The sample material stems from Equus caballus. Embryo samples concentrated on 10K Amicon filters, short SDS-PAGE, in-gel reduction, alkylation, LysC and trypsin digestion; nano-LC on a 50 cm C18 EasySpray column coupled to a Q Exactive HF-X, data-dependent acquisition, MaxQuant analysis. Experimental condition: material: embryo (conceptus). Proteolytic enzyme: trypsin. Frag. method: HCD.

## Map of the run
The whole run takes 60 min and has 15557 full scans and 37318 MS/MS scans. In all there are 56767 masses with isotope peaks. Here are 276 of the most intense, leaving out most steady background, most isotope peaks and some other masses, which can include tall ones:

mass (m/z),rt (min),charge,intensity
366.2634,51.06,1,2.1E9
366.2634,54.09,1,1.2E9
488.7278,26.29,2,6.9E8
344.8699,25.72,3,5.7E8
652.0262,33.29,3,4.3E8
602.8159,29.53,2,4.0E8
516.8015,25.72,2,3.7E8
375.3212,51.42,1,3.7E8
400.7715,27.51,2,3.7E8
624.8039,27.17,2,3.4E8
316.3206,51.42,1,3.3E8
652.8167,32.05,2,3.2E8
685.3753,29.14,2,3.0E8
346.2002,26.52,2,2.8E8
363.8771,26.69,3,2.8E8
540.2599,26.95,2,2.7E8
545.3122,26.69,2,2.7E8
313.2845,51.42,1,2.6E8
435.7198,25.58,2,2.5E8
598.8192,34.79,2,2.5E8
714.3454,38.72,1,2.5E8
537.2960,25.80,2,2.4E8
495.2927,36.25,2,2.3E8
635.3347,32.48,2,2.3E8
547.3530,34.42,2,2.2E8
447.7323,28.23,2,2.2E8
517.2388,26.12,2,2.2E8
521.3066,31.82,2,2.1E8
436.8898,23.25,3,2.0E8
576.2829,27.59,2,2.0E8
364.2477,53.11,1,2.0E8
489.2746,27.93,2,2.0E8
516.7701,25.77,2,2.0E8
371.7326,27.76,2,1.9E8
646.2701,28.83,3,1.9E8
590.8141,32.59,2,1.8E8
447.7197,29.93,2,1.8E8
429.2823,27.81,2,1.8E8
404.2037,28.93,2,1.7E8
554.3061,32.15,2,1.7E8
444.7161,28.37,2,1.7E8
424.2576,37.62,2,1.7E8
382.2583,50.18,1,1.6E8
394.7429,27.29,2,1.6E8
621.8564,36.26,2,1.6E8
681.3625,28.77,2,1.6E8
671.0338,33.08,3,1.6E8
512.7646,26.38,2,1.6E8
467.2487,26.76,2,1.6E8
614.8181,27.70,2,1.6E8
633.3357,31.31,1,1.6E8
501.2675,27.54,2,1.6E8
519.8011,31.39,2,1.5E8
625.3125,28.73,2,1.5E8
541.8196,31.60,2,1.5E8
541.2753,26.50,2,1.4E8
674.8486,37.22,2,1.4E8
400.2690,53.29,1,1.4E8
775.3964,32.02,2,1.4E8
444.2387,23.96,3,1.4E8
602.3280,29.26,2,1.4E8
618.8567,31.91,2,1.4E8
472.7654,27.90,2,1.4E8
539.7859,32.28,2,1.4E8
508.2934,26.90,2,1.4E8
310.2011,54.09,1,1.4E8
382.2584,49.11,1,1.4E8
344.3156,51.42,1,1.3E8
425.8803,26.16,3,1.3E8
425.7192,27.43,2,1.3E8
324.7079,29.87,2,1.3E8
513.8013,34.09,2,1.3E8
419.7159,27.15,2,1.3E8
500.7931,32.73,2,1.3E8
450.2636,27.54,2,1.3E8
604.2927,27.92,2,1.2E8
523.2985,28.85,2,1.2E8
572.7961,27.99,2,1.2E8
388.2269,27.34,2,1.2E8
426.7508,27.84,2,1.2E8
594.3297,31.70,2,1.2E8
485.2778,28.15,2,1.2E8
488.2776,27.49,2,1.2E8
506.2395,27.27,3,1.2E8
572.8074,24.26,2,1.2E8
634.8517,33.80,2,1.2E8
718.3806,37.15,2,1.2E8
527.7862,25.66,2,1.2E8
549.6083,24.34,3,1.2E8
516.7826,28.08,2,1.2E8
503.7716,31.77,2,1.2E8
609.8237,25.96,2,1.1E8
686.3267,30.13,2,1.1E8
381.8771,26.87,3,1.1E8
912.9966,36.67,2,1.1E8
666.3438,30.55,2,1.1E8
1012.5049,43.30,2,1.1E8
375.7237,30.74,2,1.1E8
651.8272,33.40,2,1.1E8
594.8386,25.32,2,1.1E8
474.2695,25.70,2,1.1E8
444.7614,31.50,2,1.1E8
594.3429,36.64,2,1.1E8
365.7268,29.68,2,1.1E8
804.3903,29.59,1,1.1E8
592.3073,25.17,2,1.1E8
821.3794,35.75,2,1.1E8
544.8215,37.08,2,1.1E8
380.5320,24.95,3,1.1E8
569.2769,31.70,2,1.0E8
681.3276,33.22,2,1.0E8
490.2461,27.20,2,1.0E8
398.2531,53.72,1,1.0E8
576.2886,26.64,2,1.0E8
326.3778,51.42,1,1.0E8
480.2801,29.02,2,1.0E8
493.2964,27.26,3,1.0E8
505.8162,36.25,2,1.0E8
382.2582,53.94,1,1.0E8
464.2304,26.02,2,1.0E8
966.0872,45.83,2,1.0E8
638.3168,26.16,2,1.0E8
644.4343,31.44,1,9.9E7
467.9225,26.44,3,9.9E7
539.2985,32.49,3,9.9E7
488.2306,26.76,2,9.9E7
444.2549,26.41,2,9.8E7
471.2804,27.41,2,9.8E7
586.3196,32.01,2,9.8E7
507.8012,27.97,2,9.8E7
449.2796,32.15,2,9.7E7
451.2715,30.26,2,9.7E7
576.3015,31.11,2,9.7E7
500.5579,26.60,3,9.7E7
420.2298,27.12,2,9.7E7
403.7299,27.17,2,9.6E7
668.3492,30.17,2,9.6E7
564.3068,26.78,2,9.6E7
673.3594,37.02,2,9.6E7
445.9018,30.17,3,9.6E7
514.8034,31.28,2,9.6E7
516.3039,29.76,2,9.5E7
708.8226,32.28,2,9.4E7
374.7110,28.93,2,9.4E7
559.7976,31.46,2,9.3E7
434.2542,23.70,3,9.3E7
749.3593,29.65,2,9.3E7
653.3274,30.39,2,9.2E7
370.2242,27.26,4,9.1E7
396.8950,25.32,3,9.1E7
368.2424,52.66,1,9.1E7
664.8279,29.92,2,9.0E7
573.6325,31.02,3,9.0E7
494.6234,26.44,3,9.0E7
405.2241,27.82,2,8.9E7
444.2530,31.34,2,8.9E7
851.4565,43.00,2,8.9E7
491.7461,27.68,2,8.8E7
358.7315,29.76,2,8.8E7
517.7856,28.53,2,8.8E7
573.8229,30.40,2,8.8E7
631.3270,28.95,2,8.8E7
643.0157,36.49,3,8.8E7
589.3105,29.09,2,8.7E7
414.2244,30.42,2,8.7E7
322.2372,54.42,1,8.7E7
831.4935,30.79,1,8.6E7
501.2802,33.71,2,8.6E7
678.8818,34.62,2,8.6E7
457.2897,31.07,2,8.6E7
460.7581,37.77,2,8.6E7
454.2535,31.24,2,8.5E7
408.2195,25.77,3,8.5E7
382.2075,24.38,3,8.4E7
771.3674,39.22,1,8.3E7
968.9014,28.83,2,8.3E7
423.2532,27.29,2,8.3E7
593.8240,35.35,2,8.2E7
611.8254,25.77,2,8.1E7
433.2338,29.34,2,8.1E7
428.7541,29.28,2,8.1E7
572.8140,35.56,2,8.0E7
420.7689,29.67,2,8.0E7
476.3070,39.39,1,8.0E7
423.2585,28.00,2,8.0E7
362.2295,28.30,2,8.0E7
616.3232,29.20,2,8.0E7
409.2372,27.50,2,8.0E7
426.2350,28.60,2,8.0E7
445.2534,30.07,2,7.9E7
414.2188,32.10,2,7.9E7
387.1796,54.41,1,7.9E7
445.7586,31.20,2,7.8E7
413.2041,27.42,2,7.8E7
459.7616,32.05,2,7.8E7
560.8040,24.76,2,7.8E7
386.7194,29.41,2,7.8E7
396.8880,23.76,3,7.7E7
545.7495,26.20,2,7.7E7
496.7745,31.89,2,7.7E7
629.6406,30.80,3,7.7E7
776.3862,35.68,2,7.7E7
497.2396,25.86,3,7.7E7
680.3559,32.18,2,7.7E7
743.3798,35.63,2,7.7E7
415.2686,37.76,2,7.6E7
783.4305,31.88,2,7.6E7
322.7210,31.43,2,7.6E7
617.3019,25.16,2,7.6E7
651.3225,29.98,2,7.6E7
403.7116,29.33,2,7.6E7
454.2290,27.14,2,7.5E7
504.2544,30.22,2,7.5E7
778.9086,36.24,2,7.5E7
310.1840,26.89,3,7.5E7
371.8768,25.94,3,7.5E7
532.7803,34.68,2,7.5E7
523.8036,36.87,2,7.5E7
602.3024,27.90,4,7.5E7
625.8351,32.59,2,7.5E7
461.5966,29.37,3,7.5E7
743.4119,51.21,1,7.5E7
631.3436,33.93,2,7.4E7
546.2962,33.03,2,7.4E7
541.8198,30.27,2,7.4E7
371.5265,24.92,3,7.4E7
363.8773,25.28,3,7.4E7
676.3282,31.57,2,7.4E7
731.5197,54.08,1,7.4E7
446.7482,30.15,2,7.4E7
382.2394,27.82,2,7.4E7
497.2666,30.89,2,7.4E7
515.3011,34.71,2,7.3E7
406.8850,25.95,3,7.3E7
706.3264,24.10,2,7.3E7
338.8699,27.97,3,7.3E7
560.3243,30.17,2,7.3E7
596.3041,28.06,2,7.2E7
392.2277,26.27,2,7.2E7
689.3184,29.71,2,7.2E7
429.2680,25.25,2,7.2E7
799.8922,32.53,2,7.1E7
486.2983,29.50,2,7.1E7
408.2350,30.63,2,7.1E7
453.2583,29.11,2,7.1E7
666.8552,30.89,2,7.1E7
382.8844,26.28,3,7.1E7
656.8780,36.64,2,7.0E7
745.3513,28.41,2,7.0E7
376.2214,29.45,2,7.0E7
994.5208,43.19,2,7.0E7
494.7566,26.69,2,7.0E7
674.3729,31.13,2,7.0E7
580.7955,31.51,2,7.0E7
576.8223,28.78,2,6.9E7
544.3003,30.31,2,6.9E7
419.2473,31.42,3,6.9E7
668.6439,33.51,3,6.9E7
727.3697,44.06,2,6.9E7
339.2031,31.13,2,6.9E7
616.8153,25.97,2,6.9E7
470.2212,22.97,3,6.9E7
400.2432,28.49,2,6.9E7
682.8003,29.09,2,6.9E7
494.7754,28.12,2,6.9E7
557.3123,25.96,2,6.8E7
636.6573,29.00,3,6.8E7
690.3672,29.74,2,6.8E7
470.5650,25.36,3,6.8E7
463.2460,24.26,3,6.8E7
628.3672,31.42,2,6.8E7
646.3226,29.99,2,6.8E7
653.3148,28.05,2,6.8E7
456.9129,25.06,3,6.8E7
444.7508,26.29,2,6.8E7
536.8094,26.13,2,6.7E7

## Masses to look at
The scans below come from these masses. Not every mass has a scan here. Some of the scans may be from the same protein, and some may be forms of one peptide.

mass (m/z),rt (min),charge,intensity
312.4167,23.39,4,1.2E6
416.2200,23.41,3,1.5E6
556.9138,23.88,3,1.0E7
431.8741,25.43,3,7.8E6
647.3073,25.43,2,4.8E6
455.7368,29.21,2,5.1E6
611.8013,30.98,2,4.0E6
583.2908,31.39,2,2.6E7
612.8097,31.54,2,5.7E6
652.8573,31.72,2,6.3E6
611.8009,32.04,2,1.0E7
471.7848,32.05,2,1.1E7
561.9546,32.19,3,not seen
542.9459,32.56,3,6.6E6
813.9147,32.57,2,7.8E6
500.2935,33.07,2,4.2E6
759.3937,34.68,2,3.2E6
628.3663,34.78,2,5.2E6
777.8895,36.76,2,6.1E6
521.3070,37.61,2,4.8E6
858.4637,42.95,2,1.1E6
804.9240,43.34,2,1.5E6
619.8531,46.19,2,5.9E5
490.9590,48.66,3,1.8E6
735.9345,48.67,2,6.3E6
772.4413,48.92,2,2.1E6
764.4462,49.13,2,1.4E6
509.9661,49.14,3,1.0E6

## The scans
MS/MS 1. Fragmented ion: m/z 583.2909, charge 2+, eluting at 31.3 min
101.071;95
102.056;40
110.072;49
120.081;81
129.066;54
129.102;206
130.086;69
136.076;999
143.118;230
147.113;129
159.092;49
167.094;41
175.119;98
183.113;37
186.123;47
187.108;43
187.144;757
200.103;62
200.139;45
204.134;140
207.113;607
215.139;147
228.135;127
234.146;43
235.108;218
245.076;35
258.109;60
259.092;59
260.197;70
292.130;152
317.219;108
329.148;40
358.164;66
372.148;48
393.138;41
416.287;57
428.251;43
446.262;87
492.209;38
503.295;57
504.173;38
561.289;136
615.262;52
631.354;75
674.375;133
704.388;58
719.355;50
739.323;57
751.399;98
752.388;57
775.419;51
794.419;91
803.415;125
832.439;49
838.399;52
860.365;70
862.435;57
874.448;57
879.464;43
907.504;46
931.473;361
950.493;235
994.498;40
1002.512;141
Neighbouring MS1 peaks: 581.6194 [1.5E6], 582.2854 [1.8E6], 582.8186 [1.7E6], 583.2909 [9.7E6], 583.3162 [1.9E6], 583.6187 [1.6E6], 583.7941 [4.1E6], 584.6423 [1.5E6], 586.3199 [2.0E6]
First choice: YAGAEIDELGK
Confidence in the match: 99%
From: Phosphatidylethanolamine-binding protein 1 (PEBP1, A0A9L0SR42)
Peaks accounted for:
- 136.076: imm. Y
- 207.113: a(2)
- 931.473: y(9)
- 235.108: b(2)
- 129.102: y(1)-H2O
- 292.130: b(3)
- 1002.512: y(10)
- 204.134: y(2)
- 561.289: y(5)
- 674.375: y(6)
- 147.113: y(1)
- 803.415: y(7)
- 317.219: y(3)
- 101.071: AG-CO internal
- 446.262: y(4)
- 130.086: y(1)-NH3
- 358.164: EID internal
- 200.103: AGA internal
- 258.109: GAE internal
- 874.448: y(8)
- 129.066: AG internal
- 186.123: y(2)-H2O
- 428.251: y(4)-H2O
- 187.108: y(2)-NH3
- 102.056: imm. E
- 329.148: AGAE internal
- 492.209: b(5)
- 245.076: DE internal

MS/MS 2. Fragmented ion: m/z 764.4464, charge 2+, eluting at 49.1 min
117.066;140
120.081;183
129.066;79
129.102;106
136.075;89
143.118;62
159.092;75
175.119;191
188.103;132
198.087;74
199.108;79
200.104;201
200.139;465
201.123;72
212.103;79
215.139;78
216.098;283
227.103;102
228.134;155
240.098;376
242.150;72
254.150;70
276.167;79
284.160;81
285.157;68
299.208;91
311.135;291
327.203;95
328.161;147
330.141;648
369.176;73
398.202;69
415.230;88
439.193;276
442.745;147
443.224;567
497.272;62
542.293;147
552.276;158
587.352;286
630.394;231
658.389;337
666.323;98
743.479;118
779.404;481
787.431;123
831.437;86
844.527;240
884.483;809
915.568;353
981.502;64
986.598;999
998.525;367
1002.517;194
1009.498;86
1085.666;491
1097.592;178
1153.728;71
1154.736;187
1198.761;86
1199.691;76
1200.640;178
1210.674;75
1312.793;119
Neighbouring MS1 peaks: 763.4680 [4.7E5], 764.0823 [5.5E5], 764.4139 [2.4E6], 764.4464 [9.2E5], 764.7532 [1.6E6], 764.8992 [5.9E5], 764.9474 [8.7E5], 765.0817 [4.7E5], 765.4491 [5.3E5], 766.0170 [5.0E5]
First choice: [Carbamidomethyl]-SANLVAATLGAILTR
Confidence in the match: 75%
From: hexokinase (HK1, A0A5F5PLX4), if the peptide is right
Peaks accounted for:
- 986.598: y(10)
- 330.141: b(3)
- 443.224: b(4)
- 1085.666: y(11)
- 915.568: y(9)
- 216.098: b(2)
- 844.527: y(8)
- 630.394: y(6)
- 175.119: y(1)
- 542.293: b(5)
- 117.066: a(1)
- 188.103: a(2)
- 1312.793: y(13)
- 743.479: y(7)
- 327.203: NLV internal
- 415.230: a(4)
- 1198.761: y(12)
- 276.167: y(2)
- 198.087: b(2)-H2O
- 242.150: VAA internal

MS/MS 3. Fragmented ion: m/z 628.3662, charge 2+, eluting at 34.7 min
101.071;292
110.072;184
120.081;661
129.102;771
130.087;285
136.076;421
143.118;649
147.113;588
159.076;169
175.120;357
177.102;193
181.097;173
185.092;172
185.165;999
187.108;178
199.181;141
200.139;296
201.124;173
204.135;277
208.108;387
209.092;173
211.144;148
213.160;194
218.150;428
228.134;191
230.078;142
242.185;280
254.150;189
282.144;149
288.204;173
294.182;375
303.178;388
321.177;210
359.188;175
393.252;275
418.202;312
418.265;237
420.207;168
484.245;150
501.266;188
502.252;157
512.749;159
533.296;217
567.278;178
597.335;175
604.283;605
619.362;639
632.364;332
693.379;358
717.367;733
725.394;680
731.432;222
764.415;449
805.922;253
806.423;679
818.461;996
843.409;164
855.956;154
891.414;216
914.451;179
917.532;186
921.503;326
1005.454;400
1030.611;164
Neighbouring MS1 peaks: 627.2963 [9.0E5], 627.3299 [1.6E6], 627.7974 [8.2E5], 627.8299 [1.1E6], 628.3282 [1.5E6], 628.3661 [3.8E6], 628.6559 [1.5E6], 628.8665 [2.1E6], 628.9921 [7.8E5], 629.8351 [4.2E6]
First choice: QPLVSVVDTVAK
Confidence in the match: 99%
From: V-type proton ATPase subunit C (ATP6V1C2, A0A3Q2KR86)
Peaks accounted for:
- 818.461: y(8)
- 129.102: y(1)-H2O
- 619.362: p-H2O^2
- 147.113: y(1)
- 218.150: y(2)
- 208.108: b(2)-H2O
- 632.364: y(6)
- 921.503: b(9)-H2O
- 200.139: y(2)-H2O
- 101.071: a(1)
- 130.087: y(1)-NH3
- 418.265: y(4)
- 731.432: y(7)
- 533.296: y(5)
- 917.532: y(9)
- 201.124: y(2)-NH3
- 209.092: b(2)-NH3
- 1030.611: y(10)

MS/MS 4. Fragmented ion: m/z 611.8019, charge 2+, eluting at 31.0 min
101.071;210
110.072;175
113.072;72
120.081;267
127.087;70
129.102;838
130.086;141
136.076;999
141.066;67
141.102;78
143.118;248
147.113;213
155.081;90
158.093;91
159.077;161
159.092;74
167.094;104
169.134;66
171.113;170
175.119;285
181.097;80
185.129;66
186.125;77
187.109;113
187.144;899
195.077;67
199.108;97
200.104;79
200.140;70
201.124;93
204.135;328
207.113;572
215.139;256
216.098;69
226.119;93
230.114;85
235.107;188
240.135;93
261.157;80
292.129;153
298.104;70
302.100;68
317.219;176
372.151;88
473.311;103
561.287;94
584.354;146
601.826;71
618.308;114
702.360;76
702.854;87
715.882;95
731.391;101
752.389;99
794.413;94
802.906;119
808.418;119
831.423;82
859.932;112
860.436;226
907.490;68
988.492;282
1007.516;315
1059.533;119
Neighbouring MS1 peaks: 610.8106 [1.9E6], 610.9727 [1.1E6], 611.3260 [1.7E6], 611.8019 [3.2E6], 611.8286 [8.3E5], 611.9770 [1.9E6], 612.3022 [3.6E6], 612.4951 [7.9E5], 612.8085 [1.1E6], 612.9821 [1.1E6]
First choice: YAGAEIDE[Carbamidomethyl]LGK
Confidence in the match: 40%
Next best: YAGAEID[Carbamidomethyl]ELGK (confidence 35%)
The peaks do not settle the modification site.
From: Phosphatidylethanolamine-binding protein 1 (PEBP1, A0A9L0SR42), if the peptide is right
Fragments explained for the leading candidate:
- 136.076: imm. Y
- 129.102: y(1)-H2O
- 207.113: a(2)
- 204.135: y(2)
- 988.492: y(9)
- 860.436: y(7)
- 147.113: y(1)
- 235.107: b(2)
- 317.219: y(3)
- 292.129: b(3)
- 130.086: y(1)-NH3
- 1059.533: y(10)
- 618.308: y(5)
- 187.109: y(2)-NH3
- 731.391: y(6)
- 200.104: AGA internal
- 186.125: y(2)-H2O

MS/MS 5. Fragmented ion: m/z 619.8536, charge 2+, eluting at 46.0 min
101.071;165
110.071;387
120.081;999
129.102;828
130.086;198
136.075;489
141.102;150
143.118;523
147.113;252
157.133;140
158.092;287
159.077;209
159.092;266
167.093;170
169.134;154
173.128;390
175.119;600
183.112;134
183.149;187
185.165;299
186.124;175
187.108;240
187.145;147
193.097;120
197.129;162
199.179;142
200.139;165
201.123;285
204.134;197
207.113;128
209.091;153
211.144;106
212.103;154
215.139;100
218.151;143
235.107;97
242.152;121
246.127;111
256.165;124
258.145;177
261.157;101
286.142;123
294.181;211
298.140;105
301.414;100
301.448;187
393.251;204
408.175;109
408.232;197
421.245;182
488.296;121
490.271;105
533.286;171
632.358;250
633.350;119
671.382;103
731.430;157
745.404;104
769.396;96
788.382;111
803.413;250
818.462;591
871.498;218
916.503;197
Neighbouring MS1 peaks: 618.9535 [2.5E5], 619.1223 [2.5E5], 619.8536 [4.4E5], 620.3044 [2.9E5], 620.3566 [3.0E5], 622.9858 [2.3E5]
Compared with scan 3, this peptide measures about 17.03 Da lighter. Recurring here: that scan's y(1), y(2), y(5), y(6), y(7) and y(8).
First choice: [Gln->pyro-Glu]-QPLVSVVDTVAK
Confidence in the match: 99%
From: V-type proton ATPase subunit C (ATP6V1C2, A0A3Q2KR86)
Peaks accounted for:
- 129.102: y(1)-H2O
- 818.462: y(8)
- 201.123: y(2)-NH3
- 147.113: y(1)
- 632.358: y(6)
- 294.181: a(3)
- 393.251: a(4)
- 130.086: y(1)-NH3
- 421.245: b(4)
- 533.286: y(5)
- 200.139: y(2)-H2O
- 101.071: imm. Q
- 731.430: y(7)
- 209.091: b(2)
- 218.151: y(2)
- 490.271: b(5)-H2O

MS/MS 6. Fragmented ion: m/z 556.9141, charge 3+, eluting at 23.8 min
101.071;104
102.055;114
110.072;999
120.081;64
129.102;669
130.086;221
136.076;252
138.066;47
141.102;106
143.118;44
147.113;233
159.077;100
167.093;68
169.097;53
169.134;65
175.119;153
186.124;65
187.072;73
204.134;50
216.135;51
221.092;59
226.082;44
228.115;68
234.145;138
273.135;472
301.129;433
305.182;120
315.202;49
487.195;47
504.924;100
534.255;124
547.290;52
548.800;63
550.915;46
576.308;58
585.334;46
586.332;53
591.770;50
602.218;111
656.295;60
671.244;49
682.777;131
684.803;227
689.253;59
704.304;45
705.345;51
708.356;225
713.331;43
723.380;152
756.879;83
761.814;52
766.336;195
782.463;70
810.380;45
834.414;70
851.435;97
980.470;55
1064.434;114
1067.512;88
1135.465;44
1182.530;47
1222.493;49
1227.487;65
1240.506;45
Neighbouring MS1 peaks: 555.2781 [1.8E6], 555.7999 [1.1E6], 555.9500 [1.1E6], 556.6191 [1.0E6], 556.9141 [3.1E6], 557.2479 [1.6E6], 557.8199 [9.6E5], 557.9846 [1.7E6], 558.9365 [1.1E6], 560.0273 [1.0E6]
First choice: HYGEDSEQFRDASK
Confidence in the match: 99%
From: Renin receptor (ATP6AP2, A0A9L0TF38)
Peaks accounted for:
- 110.072: imm. H
- 129.102: y(1)-H2O
- 273.135: a(2)
- 301.129: b(2)
- 136.076: imm. Y
- 147.113: y(1)
- 684.803: y(12)^2
- 130.086: y(1)-NH3
- 766.336: y(13)^2
- 723.380: y(6)
- 234.145: y(2)
- 682.777: b(11)^2
- 534.255: y(9)^2
- 305.182: y(3)
- 102.055: imm. E
- 602.218: b(5)
- 101.071: imm. Q
- 159.077: AS internal
- 851.435: y(7)
- 1067.512: y(9)
- 187.072: GE internal
- 834.414: y(7)-NH3
- 120.081: imm. F
- 656.295: y(11)^2
- 221.092: YG internal
- 689.253: b(6)
- 576.308: y(5)
- 980.470: y(8)
- 761.814: b(13)^2
- 216.135: y(2)-H2O
- 591.770: y(10)^2
- 671.244: b(6)-H2O
- 487.195: b(4)
- 1182.530: y(10)
- 550.915: p-H2O^3

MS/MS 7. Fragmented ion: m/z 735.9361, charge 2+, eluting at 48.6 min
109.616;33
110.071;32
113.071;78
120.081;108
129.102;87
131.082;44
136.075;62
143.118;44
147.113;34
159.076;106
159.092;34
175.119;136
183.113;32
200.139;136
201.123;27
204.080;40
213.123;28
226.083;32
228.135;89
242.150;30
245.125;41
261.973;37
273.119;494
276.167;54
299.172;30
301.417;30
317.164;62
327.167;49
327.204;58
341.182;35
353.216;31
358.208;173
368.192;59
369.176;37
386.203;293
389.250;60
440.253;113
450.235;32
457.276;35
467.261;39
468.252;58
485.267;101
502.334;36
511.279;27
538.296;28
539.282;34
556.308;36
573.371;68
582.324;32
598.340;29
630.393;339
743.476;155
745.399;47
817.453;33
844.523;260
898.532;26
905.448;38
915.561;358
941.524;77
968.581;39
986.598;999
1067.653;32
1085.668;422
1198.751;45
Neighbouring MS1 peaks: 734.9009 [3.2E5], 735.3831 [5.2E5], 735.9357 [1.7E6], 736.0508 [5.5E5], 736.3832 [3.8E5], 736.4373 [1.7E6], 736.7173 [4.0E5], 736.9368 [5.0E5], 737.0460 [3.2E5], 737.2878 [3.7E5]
First choice: SANLVAATLGAILTR
Confidence in the match: 99%
From: hexokinase (HK1, A0A5F5PLX4)
Peaks accounted for:
- 986.598: y(10)
- 273.119: b(3)
- 1085.668: y(11)
- 915.561: y(9)
- 630.393: y(6)
- 386.203: b(4)
- 844.523: y(8)
- 358.208: a(4)
- 743.476: y(7)
- 200.139: NL-CO internal
- 175.119: y(1)
- 159.076: b(2)
- 485.267: b(5)
- 228.135: NL internal
- 573.371: y(5)
- 389.250: y(3)
- 368.192: b(4)-H2O
- 327.204: NLV internal
- 276.167: y(2)
- 1198.751: y(12)
- 131.082: a(2)
- 245.125: a(3)
- 467.261: b(5)-H2O
- 968.581: y(10)-H2O
- 369.176: b(4)-NH3
- 556.308: b(6)
- 502.334: y(4)
- 457.276: a(5)
- 539.282: b(6)-NH3
- 1067.653: y(11)-H2O
- 299.172: ANL internal
- 242.150: VAA internal
- 538.296: b(6)-H2O
- 898.532: y(9)-NH3

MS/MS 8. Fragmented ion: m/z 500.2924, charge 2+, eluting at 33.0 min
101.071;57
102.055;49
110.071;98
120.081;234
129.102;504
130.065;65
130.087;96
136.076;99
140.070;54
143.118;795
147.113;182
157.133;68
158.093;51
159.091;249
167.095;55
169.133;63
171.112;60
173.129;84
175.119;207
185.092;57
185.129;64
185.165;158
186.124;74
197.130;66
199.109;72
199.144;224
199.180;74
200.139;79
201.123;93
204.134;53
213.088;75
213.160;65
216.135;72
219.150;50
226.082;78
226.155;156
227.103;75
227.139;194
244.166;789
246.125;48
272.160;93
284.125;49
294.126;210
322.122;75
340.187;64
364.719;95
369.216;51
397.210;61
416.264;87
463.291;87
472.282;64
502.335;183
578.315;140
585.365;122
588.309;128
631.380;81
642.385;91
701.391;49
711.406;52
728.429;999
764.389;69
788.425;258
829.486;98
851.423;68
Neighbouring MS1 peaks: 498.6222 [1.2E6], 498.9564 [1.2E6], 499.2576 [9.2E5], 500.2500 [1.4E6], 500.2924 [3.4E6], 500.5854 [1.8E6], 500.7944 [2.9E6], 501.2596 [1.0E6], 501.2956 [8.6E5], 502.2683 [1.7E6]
First choice: [Carbamidomethyl]-ITPELLTR
Confidence in the match: 85%
From: hexokinase (HK1, A0A5F5PLX4)
Peaks accounted for:
- 728.429: y(6)
- 143.118: a(1)
- 244.166: a(2)
- 175.119: y(1)
- 502.335: y(4)
- 829.486: y(7)
- 364.719: y(6)^2
- 272.160: b(2)
- 631.380: y(5)
- 340.187: PEL internal
- 171.112: b(1)
- 711.406: y(6)-NH3
- 158.093: y(1)-NH3
- 369.216: b(3)
- 102.055: imm. E

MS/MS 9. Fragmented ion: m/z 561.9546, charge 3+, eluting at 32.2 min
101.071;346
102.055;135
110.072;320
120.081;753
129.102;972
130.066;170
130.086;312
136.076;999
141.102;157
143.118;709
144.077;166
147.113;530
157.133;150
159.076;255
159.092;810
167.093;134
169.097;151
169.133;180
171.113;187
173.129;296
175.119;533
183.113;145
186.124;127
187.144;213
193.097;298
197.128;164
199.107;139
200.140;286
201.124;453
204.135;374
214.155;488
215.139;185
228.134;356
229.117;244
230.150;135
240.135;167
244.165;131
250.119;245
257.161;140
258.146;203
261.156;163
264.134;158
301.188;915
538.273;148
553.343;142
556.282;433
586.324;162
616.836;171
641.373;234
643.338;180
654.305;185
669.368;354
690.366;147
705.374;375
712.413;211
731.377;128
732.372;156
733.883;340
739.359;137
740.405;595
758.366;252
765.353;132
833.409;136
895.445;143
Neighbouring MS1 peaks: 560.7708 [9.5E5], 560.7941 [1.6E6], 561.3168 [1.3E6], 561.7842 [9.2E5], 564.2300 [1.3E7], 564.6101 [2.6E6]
First choice: NRPTSIAWDGLD[Carbamidomethyl]PGK
Confidence in the match: 50%
Next best: NRPTSIAWD[Carbamidomethyl]GLDPGK (confidence 20%)
The peaks do not settle the modification site.
From: Phosphatidylethanolamine-binding protein 1 (PEBP1, A0A9L0SR42), if the peptide is right
Fragments explained for the leading candidate:
- 129.102: y(1)-H2O
- 301.188: y(3)
- 159.092: imm. W
- 740.405: b(7)
- 147.113: y(1)
- 556.282: b(5)
- 204.135: y(2)
- 669.368: b(6)
- 130.086: y(1)-NH3
- 758.366: y(7)
- 641.373: a(6)
- 712.413: a(7)
- 643.338: y(6)
- 586.324: y(5)
- 538.273: b(5)-H2O
- 186.124: y(2)-H2O

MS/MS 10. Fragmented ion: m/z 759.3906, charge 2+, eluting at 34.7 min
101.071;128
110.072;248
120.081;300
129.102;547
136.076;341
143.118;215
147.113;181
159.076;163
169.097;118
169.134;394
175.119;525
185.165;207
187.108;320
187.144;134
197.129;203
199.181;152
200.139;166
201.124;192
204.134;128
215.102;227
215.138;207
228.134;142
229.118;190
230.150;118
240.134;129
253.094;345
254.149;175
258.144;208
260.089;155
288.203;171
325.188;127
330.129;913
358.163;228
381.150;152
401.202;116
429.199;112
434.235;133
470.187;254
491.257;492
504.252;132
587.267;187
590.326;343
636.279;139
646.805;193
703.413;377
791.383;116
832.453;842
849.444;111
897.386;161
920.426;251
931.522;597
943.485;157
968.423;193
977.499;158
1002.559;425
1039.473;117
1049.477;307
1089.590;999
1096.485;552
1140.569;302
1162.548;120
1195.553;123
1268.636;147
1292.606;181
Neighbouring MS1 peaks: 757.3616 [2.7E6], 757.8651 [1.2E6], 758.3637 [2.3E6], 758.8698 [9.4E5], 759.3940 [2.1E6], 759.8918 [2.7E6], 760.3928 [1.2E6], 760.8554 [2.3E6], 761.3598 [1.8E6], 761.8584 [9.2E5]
First choice: VDDVSAVEIVGGTTR
Confidence in the match: 99%
From: Heat shock protein 105 kDa (HSPH1, A0A5F5PI06)
Peaks accounted for:
- 1089.590: y(11)
- 330.129: b(3)
- 832.453: y(8)
- 931.522: y(9)
- 175.119: y(1)
- 491.257: y(5)
- 1002.559: y(10)
- 703.413: y(7)
- 590.326: y(6)
- 187.108: a(2)
- 215.102: b(2)
- 258.144: VSA internal
- 587.267: b(6)
- 434.235: y(4)
- 240.134: VSA-H2O internal
- 401.202: a(4)
- 429.199: b(4)

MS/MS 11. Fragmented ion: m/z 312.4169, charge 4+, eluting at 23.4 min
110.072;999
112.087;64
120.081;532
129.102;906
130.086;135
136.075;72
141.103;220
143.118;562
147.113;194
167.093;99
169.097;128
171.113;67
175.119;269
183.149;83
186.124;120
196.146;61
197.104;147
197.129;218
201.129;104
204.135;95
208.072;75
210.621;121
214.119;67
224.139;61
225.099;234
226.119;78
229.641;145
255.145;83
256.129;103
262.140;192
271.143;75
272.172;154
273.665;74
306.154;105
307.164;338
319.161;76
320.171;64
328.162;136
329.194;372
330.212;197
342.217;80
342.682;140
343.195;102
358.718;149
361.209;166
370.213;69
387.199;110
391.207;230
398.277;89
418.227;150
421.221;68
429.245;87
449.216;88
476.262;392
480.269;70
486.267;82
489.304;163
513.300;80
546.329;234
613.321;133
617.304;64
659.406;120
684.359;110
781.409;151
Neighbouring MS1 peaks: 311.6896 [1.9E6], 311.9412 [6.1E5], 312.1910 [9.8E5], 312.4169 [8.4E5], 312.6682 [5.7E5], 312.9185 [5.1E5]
First choice: QLSHPAHFGPR
Confidence in the match: 99%
From: Small ribosomal subunit protein mS25 (MRPS25, F6WDK5)
Peaks accounted for:
- 110.072: imm. H
- 120.081: imm. F
- 476.262: y(4)
- 329.194: y(3)
- 307.164: y(5)^2
- 175.119: y(1)
- 391.207: y(7)^2
- 272.172: y(2)
- 781.409: y(7)
- 342.682: y(6)^2
- 613.321: y(5)
- 684.359: y(6)
- 306.154: HPA internal
- 449.216: b(4)-NH3
- 255.145: y(2)-NH3
- 617.304: b(6)-NH3
- 112.087: imm. R-NH3
- 224.139: b(2)-H2O

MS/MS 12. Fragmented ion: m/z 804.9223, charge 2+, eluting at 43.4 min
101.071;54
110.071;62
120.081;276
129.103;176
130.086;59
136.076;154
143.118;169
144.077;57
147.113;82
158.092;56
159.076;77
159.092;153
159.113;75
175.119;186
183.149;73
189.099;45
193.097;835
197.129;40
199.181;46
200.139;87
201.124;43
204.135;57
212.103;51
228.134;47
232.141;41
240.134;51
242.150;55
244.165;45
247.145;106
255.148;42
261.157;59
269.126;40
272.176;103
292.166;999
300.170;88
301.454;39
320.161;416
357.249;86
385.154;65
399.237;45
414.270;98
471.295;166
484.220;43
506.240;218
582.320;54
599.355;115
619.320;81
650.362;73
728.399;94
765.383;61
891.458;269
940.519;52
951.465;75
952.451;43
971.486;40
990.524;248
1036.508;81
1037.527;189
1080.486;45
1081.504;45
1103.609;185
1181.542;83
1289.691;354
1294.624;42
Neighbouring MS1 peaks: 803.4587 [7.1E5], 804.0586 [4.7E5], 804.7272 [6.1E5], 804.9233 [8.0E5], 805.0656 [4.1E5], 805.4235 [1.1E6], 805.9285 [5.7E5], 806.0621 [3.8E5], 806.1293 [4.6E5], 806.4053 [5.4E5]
First choice: [Carbamidomethyl]-YVWLVYEQGGPLK
Confidence in the match: 65%
From: Phosphatidylethanolamine-binding protein 1 (PEBP1, A0A9L0SR42), if the peptide is right
Peaks accounted for:
- 292.166: a(2)
- 193.097: a(1)
- 320.161: b(2)
- 1289.691: y(11)
- 891.458: y(8)
- 990.524: y(9)
- 506.240: b(3)
- 1103.609: y(10)
- 129.103: y(1)-H2O
- 471.295: y(5)
- 136.076: imm. Y
- 159.092: imm. W
- 599.355: y(6)
- 272.176: WL-CO internal
- 414.270: y(4)
- 728.399: y(7)
- 300.170: WL internal
- 357.249: y(3)
- 147.113: y(1)
- 619.320: b(4)
- 130.086: y(1)-NH3
- 582.320: y(6)-NH3
- 101.071: imm. Q
- 212.103: GGP internal
- 399.237: VWL internal

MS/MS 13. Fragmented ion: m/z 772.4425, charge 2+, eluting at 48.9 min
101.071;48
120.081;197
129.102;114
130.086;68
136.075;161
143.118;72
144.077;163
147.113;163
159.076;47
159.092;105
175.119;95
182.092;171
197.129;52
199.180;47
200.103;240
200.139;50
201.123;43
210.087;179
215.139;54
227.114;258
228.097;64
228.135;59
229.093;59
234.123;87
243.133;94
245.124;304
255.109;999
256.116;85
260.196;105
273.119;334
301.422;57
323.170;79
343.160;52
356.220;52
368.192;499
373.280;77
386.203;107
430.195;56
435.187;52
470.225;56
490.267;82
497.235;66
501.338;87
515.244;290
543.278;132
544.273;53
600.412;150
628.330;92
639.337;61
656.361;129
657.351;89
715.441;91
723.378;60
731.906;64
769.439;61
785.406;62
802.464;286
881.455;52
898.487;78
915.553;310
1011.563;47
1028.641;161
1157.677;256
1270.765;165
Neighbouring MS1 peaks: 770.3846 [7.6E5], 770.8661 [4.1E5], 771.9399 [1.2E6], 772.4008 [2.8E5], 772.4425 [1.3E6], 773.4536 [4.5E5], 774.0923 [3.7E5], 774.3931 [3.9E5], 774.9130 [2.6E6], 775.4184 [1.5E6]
First choice: KEEQIIQVWNKK isolated at M+1
Confidence in the match: 45%
Next best: GTNIKGQLREGTIR isolated at M+1 (confidence 10%)
More than one peptide fits the precursor and some of the fragments.
From: Proline rich coiled-coil 2C (PRRC2C, A0A3Q2LI33), if the peptide is right
Fragments explained for the leading candidate:
- 915.553: y(7)
- 515.244: b(4)
- 802.464: y(6)
- 147.113: y(1)
- 1028.641: y(8)
- 129.102: y(1)-H2O
- 159.092: imm. W
- 628.330: b(5)
- 130.086: y(1)-NH3
- 497.235: b(4)-H2O
- 101.071: imm. Q

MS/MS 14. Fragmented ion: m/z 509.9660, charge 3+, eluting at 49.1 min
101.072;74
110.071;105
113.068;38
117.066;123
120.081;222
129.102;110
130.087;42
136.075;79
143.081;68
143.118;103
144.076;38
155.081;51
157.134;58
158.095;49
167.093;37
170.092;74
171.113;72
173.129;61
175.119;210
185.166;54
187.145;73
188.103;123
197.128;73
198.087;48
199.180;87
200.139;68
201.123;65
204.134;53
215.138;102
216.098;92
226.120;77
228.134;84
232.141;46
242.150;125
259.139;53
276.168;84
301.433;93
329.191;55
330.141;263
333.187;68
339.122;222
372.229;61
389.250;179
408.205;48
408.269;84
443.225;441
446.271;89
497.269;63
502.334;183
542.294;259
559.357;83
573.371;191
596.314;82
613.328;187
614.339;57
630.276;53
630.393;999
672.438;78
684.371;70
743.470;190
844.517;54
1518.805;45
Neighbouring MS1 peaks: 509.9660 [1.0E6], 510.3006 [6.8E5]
Against scan 7, the neutral mass is about 57.02 Da heavier. Recurring here: that scan's y(1), y(2), y(3), y(4), y(5), y(6), y(7) and y(8). Moved by the same mass: scan 7's b(2) to 216.098, b(3) to 330.141, b(4) to 443.225, b(5) to 542.294, b(6) to 613.328.
First choice: [Carbamidomethyl]-SANLVAATLGAILTR
Confidence in the match: 75%
From: hexokinase (HK1, A0A5F5PLX4), if the peptide is right
Peaks accounted for:
- 630.393: y(6)
- 443.225: b(4)
- 330.141: b(3)
- 542.294: b(5)
- 175.119: y(1)
- 573.371: y(5)
- 743.470: y(7)
- 613.328: b(6)
- 502.334: y(4)
- 389.250: y(3)
- 242.150: VAA internal
- 117.066: a(1)
- 188.103: a(2)
- 143.118: VA-CO internal
- 215.138: TL internal
- 216.098: b(2)
- 276.168: y(2)
- 228.134: NL internal
- 197.128: TL-H2O internal
- 187.145: TL-CO internal
- 171.113: VA internal
- 684.371: b(7)
- 200.139: NL-CO internal
- 143.081: AA internal
- 372.229: y(3)-NH3
- 844.517: y(8)
- 259.139: y(2)-NH3
- 158.095: y(1)-NH3
- 198.087: b(2)-H2O

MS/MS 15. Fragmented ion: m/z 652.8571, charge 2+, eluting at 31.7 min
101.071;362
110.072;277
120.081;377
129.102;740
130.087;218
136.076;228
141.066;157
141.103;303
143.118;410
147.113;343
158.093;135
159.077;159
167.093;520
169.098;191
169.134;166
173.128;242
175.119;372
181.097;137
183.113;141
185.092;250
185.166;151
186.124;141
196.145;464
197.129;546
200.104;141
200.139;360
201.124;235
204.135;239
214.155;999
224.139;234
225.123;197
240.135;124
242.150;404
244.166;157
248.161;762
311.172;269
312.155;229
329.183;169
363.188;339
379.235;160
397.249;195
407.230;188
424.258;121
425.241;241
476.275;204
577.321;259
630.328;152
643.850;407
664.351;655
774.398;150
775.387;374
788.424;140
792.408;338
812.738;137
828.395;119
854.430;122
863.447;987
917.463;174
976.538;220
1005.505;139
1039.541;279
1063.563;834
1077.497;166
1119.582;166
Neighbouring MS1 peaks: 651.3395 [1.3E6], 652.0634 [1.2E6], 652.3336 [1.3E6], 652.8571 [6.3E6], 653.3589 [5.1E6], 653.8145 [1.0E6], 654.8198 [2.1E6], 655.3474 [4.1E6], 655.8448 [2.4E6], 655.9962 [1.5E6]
First choice: QLSLAQSTLDTK
Confidence in the match: 99%
From: EBP cholestenol delta-isomerase (EBP, F6YVN4)
Peaks accounted for:
- 214.155: a(2)
- 863.447: y(8)
- 1063.563: y(10)
- 248.161: y(2)
- 129.102: y(1)-H2O
- 664.351: y(6)
- 643.850: p-H2O^2
- 242.150: b(2)
- 775.387: y(7)-NH3
- 101.071: a(1)
- 147.113: y(1)
- 363.188: y(3)
- 792.408: y(7)
- 1039.541: b(10)-H2O
- 311.172: b(3)-H2O
- 577.321: y(5)
- 173.128: LS-CO internal
- 425.241: b(4)-NH3
- 201.124: LS internal
- 224.139: b(2)-H2O
- 312.155: b(3)-NH3
- 976.538: y(9)
- 130.087: y(1)-NH3
- 476.275: y(4)
- 225.123: b(2)-NH3
- 329.183: b(3)
- 774.398: y(7)-H2O
- 183.113: LS-H2O internal
- 200.104: AQ internal
- 424.258: b(4)-H2O

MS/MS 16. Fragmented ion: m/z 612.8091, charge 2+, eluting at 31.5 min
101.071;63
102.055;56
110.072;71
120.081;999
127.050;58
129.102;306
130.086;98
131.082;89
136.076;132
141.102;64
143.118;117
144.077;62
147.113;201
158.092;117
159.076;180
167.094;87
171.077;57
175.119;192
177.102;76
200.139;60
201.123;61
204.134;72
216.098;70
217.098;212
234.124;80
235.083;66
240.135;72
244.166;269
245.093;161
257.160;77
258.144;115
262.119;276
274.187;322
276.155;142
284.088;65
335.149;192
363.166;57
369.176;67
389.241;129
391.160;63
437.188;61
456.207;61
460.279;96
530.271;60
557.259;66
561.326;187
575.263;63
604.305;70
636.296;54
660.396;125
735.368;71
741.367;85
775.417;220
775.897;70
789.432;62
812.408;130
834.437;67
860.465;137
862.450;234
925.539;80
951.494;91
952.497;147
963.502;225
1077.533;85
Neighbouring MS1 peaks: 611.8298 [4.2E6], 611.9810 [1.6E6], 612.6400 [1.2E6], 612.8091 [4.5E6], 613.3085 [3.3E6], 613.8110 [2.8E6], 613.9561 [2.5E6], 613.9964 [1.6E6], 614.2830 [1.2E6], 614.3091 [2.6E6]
First choice: FNTSDVTAIEK
Confidence in the match: 99%
From: hexokinase (HK1, A0A5F5PLX4)
Peaks accounted for:
- 120.081: imm. F
- 129.102: y(1)-H2O
- 262.119: b(2)
- 862.450: y(8)
- 963.502: y(9)
- 775.417: y(7)
- 147.113: y(1)
- 561.326: y(5)
- 245.093: b(2)-NH3
- 276.155: y(2)
- 389.241: y(3)
- 660.396: y(6)
- 258.144: y(2)-H2O
- 130.086: y(1)-NH3
- 460.279: y(4)
- 1077.533: y(10)
- 234.124: a(2)
- 604.305: p-NH3^2
- 216.098: NT internal
- 201.123: VT internal
- 530.271: y(10)-H2O^2
- 363.166: b(3)
- 102.055: imm. E

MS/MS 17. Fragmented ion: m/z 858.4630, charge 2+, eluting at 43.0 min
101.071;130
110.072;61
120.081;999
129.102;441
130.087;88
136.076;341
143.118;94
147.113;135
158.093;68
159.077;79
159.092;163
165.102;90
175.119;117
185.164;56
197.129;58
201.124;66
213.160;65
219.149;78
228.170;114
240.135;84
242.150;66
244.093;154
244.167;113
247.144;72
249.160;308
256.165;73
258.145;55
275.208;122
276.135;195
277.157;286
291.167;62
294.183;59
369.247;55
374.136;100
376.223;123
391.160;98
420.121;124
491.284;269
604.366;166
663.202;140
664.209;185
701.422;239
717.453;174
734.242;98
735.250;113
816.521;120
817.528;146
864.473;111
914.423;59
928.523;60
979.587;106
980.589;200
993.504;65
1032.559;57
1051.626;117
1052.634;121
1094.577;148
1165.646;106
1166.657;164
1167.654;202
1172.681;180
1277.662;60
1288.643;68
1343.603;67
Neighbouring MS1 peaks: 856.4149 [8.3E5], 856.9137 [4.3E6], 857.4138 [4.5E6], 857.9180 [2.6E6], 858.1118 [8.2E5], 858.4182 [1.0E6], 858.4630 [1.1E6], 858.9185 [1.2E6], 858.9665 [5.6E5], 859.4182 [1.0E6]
First choice: YIVFVTEYPLTVSGK
Confidence in the match: 99%
From: Medium-chain acyl-CoA ligase ACSF2, mitochondrial (ACSF2, A0A3Q2KMW6)
Peaks accounted for:
- 120.081: imm. F
- 129.102: y(1)-H2O
- 136.076: imm. Y
- 249.160: a(2)
- 277.157: b(2)
- 491.284: y(5)
- 701.422: y(7)
- 604.366: y(6)
- 1094.577: y(10)
- 147.113: y(1)
- 376.223: b(3)
- 864.473: y(8)
- 130.087: y(1)-NH3
- 291.167: y(3)

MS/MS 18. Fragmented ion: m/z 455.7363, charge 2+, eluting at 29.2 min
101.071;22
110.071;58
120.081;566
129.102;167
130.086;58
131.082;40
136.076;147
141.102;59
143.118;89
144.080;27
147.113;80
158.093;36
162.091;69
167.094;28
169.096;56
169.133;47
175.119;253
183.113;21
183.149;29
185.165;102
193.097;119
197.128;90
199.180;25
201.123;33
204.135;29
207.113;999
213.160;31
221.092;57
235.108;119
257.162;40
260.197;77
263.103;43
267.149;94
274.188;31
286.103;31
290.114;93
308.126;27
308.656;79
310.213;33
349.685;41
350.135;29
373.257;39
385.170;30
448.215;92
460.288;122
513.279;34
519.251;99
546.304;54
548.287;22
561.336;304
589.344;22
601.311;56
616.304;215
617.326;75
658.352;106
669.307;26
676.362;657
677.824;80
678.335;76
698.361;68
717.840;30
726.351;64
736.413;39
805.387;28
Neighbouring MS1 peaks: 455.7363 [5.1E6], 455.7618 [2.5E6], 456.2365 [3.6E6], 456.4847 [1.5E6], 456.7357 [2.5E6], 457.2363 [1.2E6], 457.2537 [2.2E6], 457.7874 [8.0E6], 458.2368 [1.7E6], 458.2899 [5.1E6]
First choice: SFDTSVVR
Confidence in the match: 99%
From: Renin receptor (ATP6AP2, A0A9L0TF38)
Peaks accounted for:
- 207.113: a(2)
- 676.362: y(6)
- 120.081: imm. F
- 561.336: y(5)
- 175.119: y(1)
- 460.288: y(4)
- 235.108: b(2)
- 658.352: y(6)-H2O
- 263.103: FD internal
- 257.162: y(2)-NH3
- 373.257: y(3)
- 158.093: y(1)-NH3
- 274.188: y(2)
- 350.135: b(3)

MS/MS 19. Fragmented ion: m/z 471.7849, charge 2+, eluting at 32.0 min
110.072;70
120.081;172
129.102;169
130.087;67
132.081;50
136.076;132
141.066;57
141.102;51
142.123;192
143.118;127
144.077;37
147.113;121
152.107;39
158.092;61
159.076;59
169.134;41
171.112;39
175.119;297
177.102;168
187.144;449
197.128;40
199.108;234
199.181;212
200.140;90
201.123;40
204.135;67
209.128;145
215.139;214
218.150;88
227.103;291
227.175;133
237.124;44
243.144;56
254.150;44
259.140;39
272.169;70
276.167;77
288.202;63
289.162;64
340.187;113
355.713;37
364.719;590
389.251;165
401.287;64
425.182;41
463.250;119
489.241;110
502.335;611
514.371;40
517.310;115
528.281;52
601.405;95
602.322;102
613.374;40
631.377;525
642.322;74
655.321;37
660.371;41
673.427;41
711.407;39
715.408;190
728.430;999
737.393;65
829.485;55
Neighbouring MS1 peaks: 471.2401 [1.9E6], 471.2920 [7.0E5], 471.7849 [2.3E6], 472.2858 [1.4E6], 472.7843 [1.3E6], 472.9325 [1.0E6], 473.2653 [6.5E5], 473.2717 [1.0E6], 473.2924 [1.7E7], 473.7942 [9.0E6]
Against scan 8, the neutral mass is about 57.01 Da lighter. Recurring here: that scan's y(1), y(4), y(5), y(6), y(6)^2 and y(7). Moved by the same mass: that scan's b(2) to 215.139.
First choice: ITPELLTR
Confidence in the match: 99%
From: hexokinase (HK1, A0A5F5PLX4)
Peaks accounted for:
- 728.430: y(6)
- 502.335: y(4)
- 364.719: y(6)^2
- 631.377: y(5)
- 187.144: a(2)
- 175.119: y(1)
- 227.103: PE internal
- 199.108: TP internal
- 215.139: b(2)
- 199.181: LL-CO internal
- 389.251: y(3)
- 227.175: LL internal
- 340.187: PEL internal
- 276.167: y(2)
- 158.092: y(1)-NH3
- 829.485: y(7)
- 197.128: b(2)-H2O
- 171.112: TP-CO internal
- 711.407: y(6)-NH3
- 259.140: y(2)-NH3
- 355.713: y(6)-H2O^2

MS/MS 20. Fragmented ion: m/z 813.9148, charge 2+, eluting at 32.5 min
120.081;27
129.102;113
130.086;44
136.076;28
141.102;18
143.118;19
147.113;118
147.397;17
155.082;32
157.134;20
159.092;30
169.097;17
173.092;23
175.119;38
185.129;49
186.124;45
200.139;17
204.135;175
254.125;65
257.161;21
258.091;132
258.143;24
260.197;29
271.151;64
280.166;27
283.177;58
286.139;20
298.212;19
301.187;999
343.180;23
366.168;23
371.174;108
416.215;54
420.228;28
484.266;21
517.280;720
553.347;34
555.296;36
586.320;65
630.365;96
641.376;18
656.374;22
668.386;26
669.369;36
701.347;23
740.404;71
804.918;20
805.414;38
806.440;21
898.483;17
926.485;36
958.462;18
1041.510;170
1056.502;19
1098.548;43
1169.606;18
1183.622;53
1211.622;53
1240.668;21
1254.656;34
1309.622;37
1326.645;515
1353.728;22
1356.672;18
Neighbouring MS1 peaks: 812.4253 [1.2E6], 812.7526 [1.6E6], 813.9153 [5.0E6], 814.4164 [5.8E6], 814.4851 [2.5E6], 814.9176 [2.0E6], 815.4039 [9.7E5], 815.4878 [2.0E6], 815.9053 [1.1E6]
First choice: NRPTSIAWDGLDPGK
Confidence in the match: 99%
From: Phosphatidylethanolamine-binding protein 1 (PEBP1, A0A9L0SR42)
Peaks accounted for:
- 301.187: y(3)
- 1326.645: b(12)
- 204.135: y(2)
- 1041.510: b(9)
- 147.113: y(1)
- 129.102: y(1)-H2O
- 740.404: b(7)
- 586.320: y(6)
- 254.125: b(2)-NH3
- 271.151: b(2)
- 283.177: y(3)-H2O
- 416.215: y(4)
- 1211.622: b(11)
- 1183.622: a(11)
- 185.129: IA internal
- 186.124: y(2)-H2O
- 130.086: y(1)-NH3
- 805.414: p-H2O^2 isotope
- 1309.622: b(12)-NH3
- 926.485: b(8)
- 669.369: b(6)
- 155.082: PG internal
- 159.092: imm. W
- 701.347: y(7)
- 157.134: IA-CO internal
- 804.918: p-H2O^2
- 286.139: PTS internal
- 641.376: a(6)
- 1356.672: y(13)
- 958.462: y(9)

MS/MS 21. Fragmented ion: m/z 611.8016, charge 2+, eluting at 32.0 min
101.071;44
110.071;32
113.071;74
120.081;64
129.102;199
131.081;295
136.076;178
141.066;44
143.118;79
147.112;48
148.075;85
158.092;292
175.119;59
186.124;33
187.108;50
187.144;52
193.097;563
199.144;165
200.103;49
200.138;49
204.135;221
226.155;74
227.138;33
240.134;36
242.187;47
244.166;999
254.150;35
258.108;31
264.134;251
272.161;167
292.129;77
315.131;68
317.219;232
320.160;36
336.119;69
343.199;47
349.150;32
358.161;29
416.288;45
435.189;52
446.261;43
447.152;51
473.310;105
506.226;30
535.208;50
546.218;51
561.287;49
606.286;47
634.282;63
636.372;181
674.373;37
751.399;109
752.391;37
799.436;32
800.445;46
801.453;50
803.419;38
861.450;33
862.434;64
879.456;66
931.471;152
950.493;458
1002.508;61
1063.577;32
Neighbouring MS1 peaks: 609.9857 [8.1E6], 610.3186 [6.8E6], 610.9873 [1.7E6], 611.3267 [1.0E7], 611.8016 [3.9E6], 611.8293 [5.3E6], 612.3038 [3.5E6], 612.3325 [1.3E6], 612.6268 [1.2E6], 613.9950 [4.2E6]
Relative to scan 1, this peptide measures about 57.02 Da heavier. Shared peaks include that scan's y(2), y(3), y(4), y(5), y(6), y(7), y(9) and y(10). Shifted by that mass: that scan's b(2) to 292.129, b(3) to 349.150.
First choice: [Carbamidomethyl]-YAGAEIDELGK
Confidence in the match: 85%
From: Phosphatidylethanolamine-binding protein 1 (PEBP1, A0A9L0SR42)
Peaks accounted for:
- 193.097: a(1)
- 264.134: a(2)
- 317.219: y(3)
- 204.135: y(2)
- 129.102: y(1)-H2O
- 136.076: imm. Y
- 931.471: y(9)
- 292.129: b(2)
- 1002.508: y(10)
- 187.108: y(2)-NH3
- 200.103: AGA internal
- 561.287: y(5)
- 147.112: y(1)
- 446.261: y(4)
- 803.419: y(7)
- 674.373: y(6)
- 186.124: y(2)-H2O
- 349.150: b(3)
- 258.108: GAE internal
- 358.161: EID internal

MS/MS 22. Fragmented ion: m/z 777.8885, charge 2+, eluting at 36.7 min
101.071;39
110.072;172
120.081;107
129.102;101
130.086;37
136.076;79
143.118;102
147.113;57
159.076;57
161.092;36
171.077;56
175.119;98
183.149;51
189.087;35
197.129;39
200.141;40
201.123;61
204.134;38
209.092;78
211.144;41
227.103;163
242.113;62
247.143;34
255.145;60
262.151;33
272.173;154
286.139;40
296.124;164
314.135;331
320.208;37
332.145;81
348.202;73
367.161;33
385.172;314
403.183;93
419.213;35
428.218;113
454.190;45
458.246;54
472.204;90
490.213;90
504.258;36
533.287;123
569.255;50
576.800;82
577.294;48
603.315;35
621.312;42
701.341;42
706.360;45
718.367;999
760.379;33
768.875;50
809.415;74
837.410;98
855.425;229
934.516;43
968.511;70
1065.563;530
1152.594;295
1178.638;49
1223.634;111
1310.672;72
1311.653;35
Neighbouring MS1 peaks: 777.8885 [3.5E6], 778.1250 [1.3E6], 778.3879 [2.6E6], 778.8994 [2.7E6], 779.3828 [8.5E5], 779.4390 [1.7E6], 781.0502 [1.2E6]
First choice: [Acetyl]-TTSASPLHPYWPR
Confidence in the match: 99%
From: EBP cholestenol delta-isomerase (EBP, F6YVN4)
Peaks accounted for:
- 718.367: y(5)
- 1065.563: y(8)
- 314.135: b(3)-H2O
- 385.172: b(4)-H2O
- 1152.594: y(9)
- 855.425: y(6)
- 110.072: imm. H
- 227.103: b(2)-H2O
- 272.173: y(2)
- 533.287: y(8)^2
- 428.218: y(6)^2
- 1223.634: y(10)
- 837.410: b(8)
- 175.119: y(1)
- 403.183: b(4)
- 472.204: b(5)-H2O
- 490.213: b(5)
- 576.800: y(9)^2
- 332.145: b(3)
- 136.076: imm. Y
- 809.415: a(8)
- 348.202: PLH internal
- 1310.672: y(11)
- 968.511: y(7)
- 255.145: y(2)-NH3
- 159.076: SA internal
- 171.077: TS-H2O internal
- 458.246: y(3)
- 183.149: PL-CO internal
- 768.875: p-H2O^2
- 569.255: b(6)-H2O
- 706.360: y(12)^2
- 621.312: y(4)
- 701.341: y(5)-NH3
- 211.144: PL internal
- 161.092: TS-CO internal
- 419.213: b(8)^2
- 603.315: y(10)-H2O^2
- 189.087: TS internal

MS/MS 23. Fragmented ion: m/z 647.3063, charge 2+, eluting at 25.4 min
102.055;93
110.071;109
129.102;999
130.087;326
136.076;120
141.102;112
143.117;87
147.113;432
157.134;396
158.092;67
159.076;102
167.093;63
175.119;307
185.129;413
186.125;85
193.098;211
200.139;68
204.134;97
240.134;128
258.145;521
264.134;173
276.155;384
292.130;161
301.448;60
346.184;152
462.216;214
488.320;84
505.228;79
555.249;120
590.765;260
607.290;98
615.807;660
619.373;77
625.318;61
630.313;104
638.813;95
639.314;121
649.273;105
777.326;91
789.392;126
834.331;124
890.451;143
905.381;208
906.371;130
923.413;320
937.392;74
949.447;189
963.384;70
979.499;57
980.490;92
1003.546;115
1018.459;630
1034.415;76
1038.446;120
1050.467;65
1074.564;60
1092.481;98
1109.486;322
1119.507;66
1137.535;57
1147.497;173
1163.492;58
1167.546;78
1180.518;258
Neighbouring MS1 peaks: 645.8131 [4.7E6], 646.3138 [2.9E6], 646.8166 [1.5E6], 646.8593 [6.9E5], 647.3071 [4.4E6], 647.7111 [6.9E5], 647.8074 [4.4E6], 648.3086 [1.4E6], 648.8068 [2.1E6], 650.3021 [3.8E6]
First choice: IAADFRDNDEK
Confidence in the match: 99%
From: Heat shock protein 105 kDa (HSPH1, A0A5F5PI06)
Peaks accounted for:
- 129.102: y(1)-H2O
- 1018.459: b(9)
- 258.145: y(2)-H2O
- 147.113: y(1)
- 185.129: b(2)
- 157.134: a(2)
- 276.155: y(2)
- 130.087: y(1)-NH3
- 1109.486: y(9)
- 923.413: y(7)
- 590.765: y(10)^2
- 1180.518: y(10)
- 462.216: y(7)^2
- 1147.497: b(10)
- 789.392: b(7)
- 1038.446: y(8)
- 555.249: y(9)^2
- 102.055: imm. E
- 505.228: y(4)
- 1119.507: a(10)
- 1163.492: y(10)-NH3

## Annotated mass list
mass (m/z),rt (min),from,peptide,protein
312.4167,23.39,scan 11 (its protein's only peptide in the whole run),QLSHPAHFGPR,MRPS25 (rests on one peptide)
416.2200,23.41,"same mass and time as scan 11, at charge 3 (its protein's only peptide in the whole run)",QLSHPAHFGPR,MRPS25 (rests on one peptide)
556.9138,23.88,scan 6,HYGEDSEQFRDASK,ATP6AP2
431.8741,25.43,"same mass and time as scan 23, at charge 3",IAADFRDNDEK,HSPH1
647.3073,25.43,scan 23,IAADFRDNDEK,HSPH1
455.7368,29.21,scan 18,SFDTSVVR,ATP6AP2
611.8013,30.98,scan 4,YAGAEIDE[Carbamidomethyl]LGK (only a guess),"PEBP1, if the peptide is right"
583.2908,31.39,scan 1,YAGAEIDELGK,PEBP1
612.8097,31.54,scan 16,FNTSDVTAIEK,HK1
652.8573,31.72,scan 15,QLSLAQSTLDTK,EBP
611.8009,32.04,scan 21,[Carbamidomethyl]-YAGAEIDELGK,PEBP1
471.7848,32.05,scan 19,ITPELLTR,HK1
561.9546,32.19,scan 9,NRPTSIAWDGLD[Carbamidomethyl]PGK (uncertain),"PEBP1, if the peptide is right"
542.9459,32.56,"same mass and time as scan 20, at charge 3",NRPTSIAWDGLDPGK,PEBP1
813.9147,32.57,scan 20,NRPTSIAWDGLDPGK,PEBP1
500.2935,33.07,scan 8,[Carbamidomethyl]-ITPELLTR,HK1
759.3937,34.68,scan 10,VDDVSAVEIVGGTTR,HSPH1
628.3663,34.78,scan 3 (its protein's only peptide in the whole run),QPLVSVVDTVAK,ATP6V1C2 (rests on one peptide)
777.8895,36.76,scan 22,[Acetyl]-TTSASPLHPYWPR,EBP
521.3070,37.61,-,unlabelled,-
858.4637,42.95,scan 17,YIVFVTEYPLTVSGK,ACSF2
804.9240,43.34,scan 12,[Carbamidomethyl]-YVWLVYEQGGPLK (uncertain),"PEBP1, if the peptide is right"
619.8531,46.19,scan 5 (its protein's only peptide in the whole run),[Gln->pyro-Glu]-QPLVSVVDTVAK,ATP6V1C2 (rests on one peptide)
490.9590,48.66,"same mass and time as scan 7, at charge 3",SANLVAATLGAILTR,HK1
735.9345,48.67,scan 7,SANLVAATLGAILTR,HK1
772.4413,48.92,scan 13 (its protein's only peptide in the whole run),KEEQIIQVWNKK isolated at M+1 (only a guess),"PRRC2C, if the peptide is right (rests on one peptide)"
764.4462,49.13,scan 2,[Carbamidomethyl]-SANLVAATLGAILTR (uncertain),"HK1, if the peptide is right"
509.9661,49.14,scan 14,[Carbamidomethyl]-SANLVAATLGAILTR (uncertain),"HK1, if the peptide is right"

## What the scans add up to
- Scans 1, 20 and 21: 2 peptides of Phosphatidylethanolamine-binding protein 1 (PEBP1, A0A9L0SR42). These scans cover residues 29-39 and 67-81 of its 206 residues. Scans 4, 9 and 12 may belong here too.
- Scans 6 and 18: 2 peptides of Renin receptor (ATP6AP2, A0A9L0TF38). These scans cover residues 325-338 and 368-375 of its 450 residues.
- Scans 7, 8, 16 and 19: 3 peptides of hexokinase (HK1, A0A5F5PLX4). These scans cover residues 345-352, 355-365 and 403-417 of its 936 residues. Scans 2 and 14 may belong here too.
- Scans 10 and 23: 2 peptides of Heat shock protein 105 kDa (HSPH1, A0A5F5PI06). These scans cover residues 342-356 and 740-750 of its 869 residues.
- Scans 15 and 22: 2 peptides of EBP cholestenol delta-isomerase (EBP, F6YVN4). These scans cover residues 68-80 and 276-287 of its 296 residues.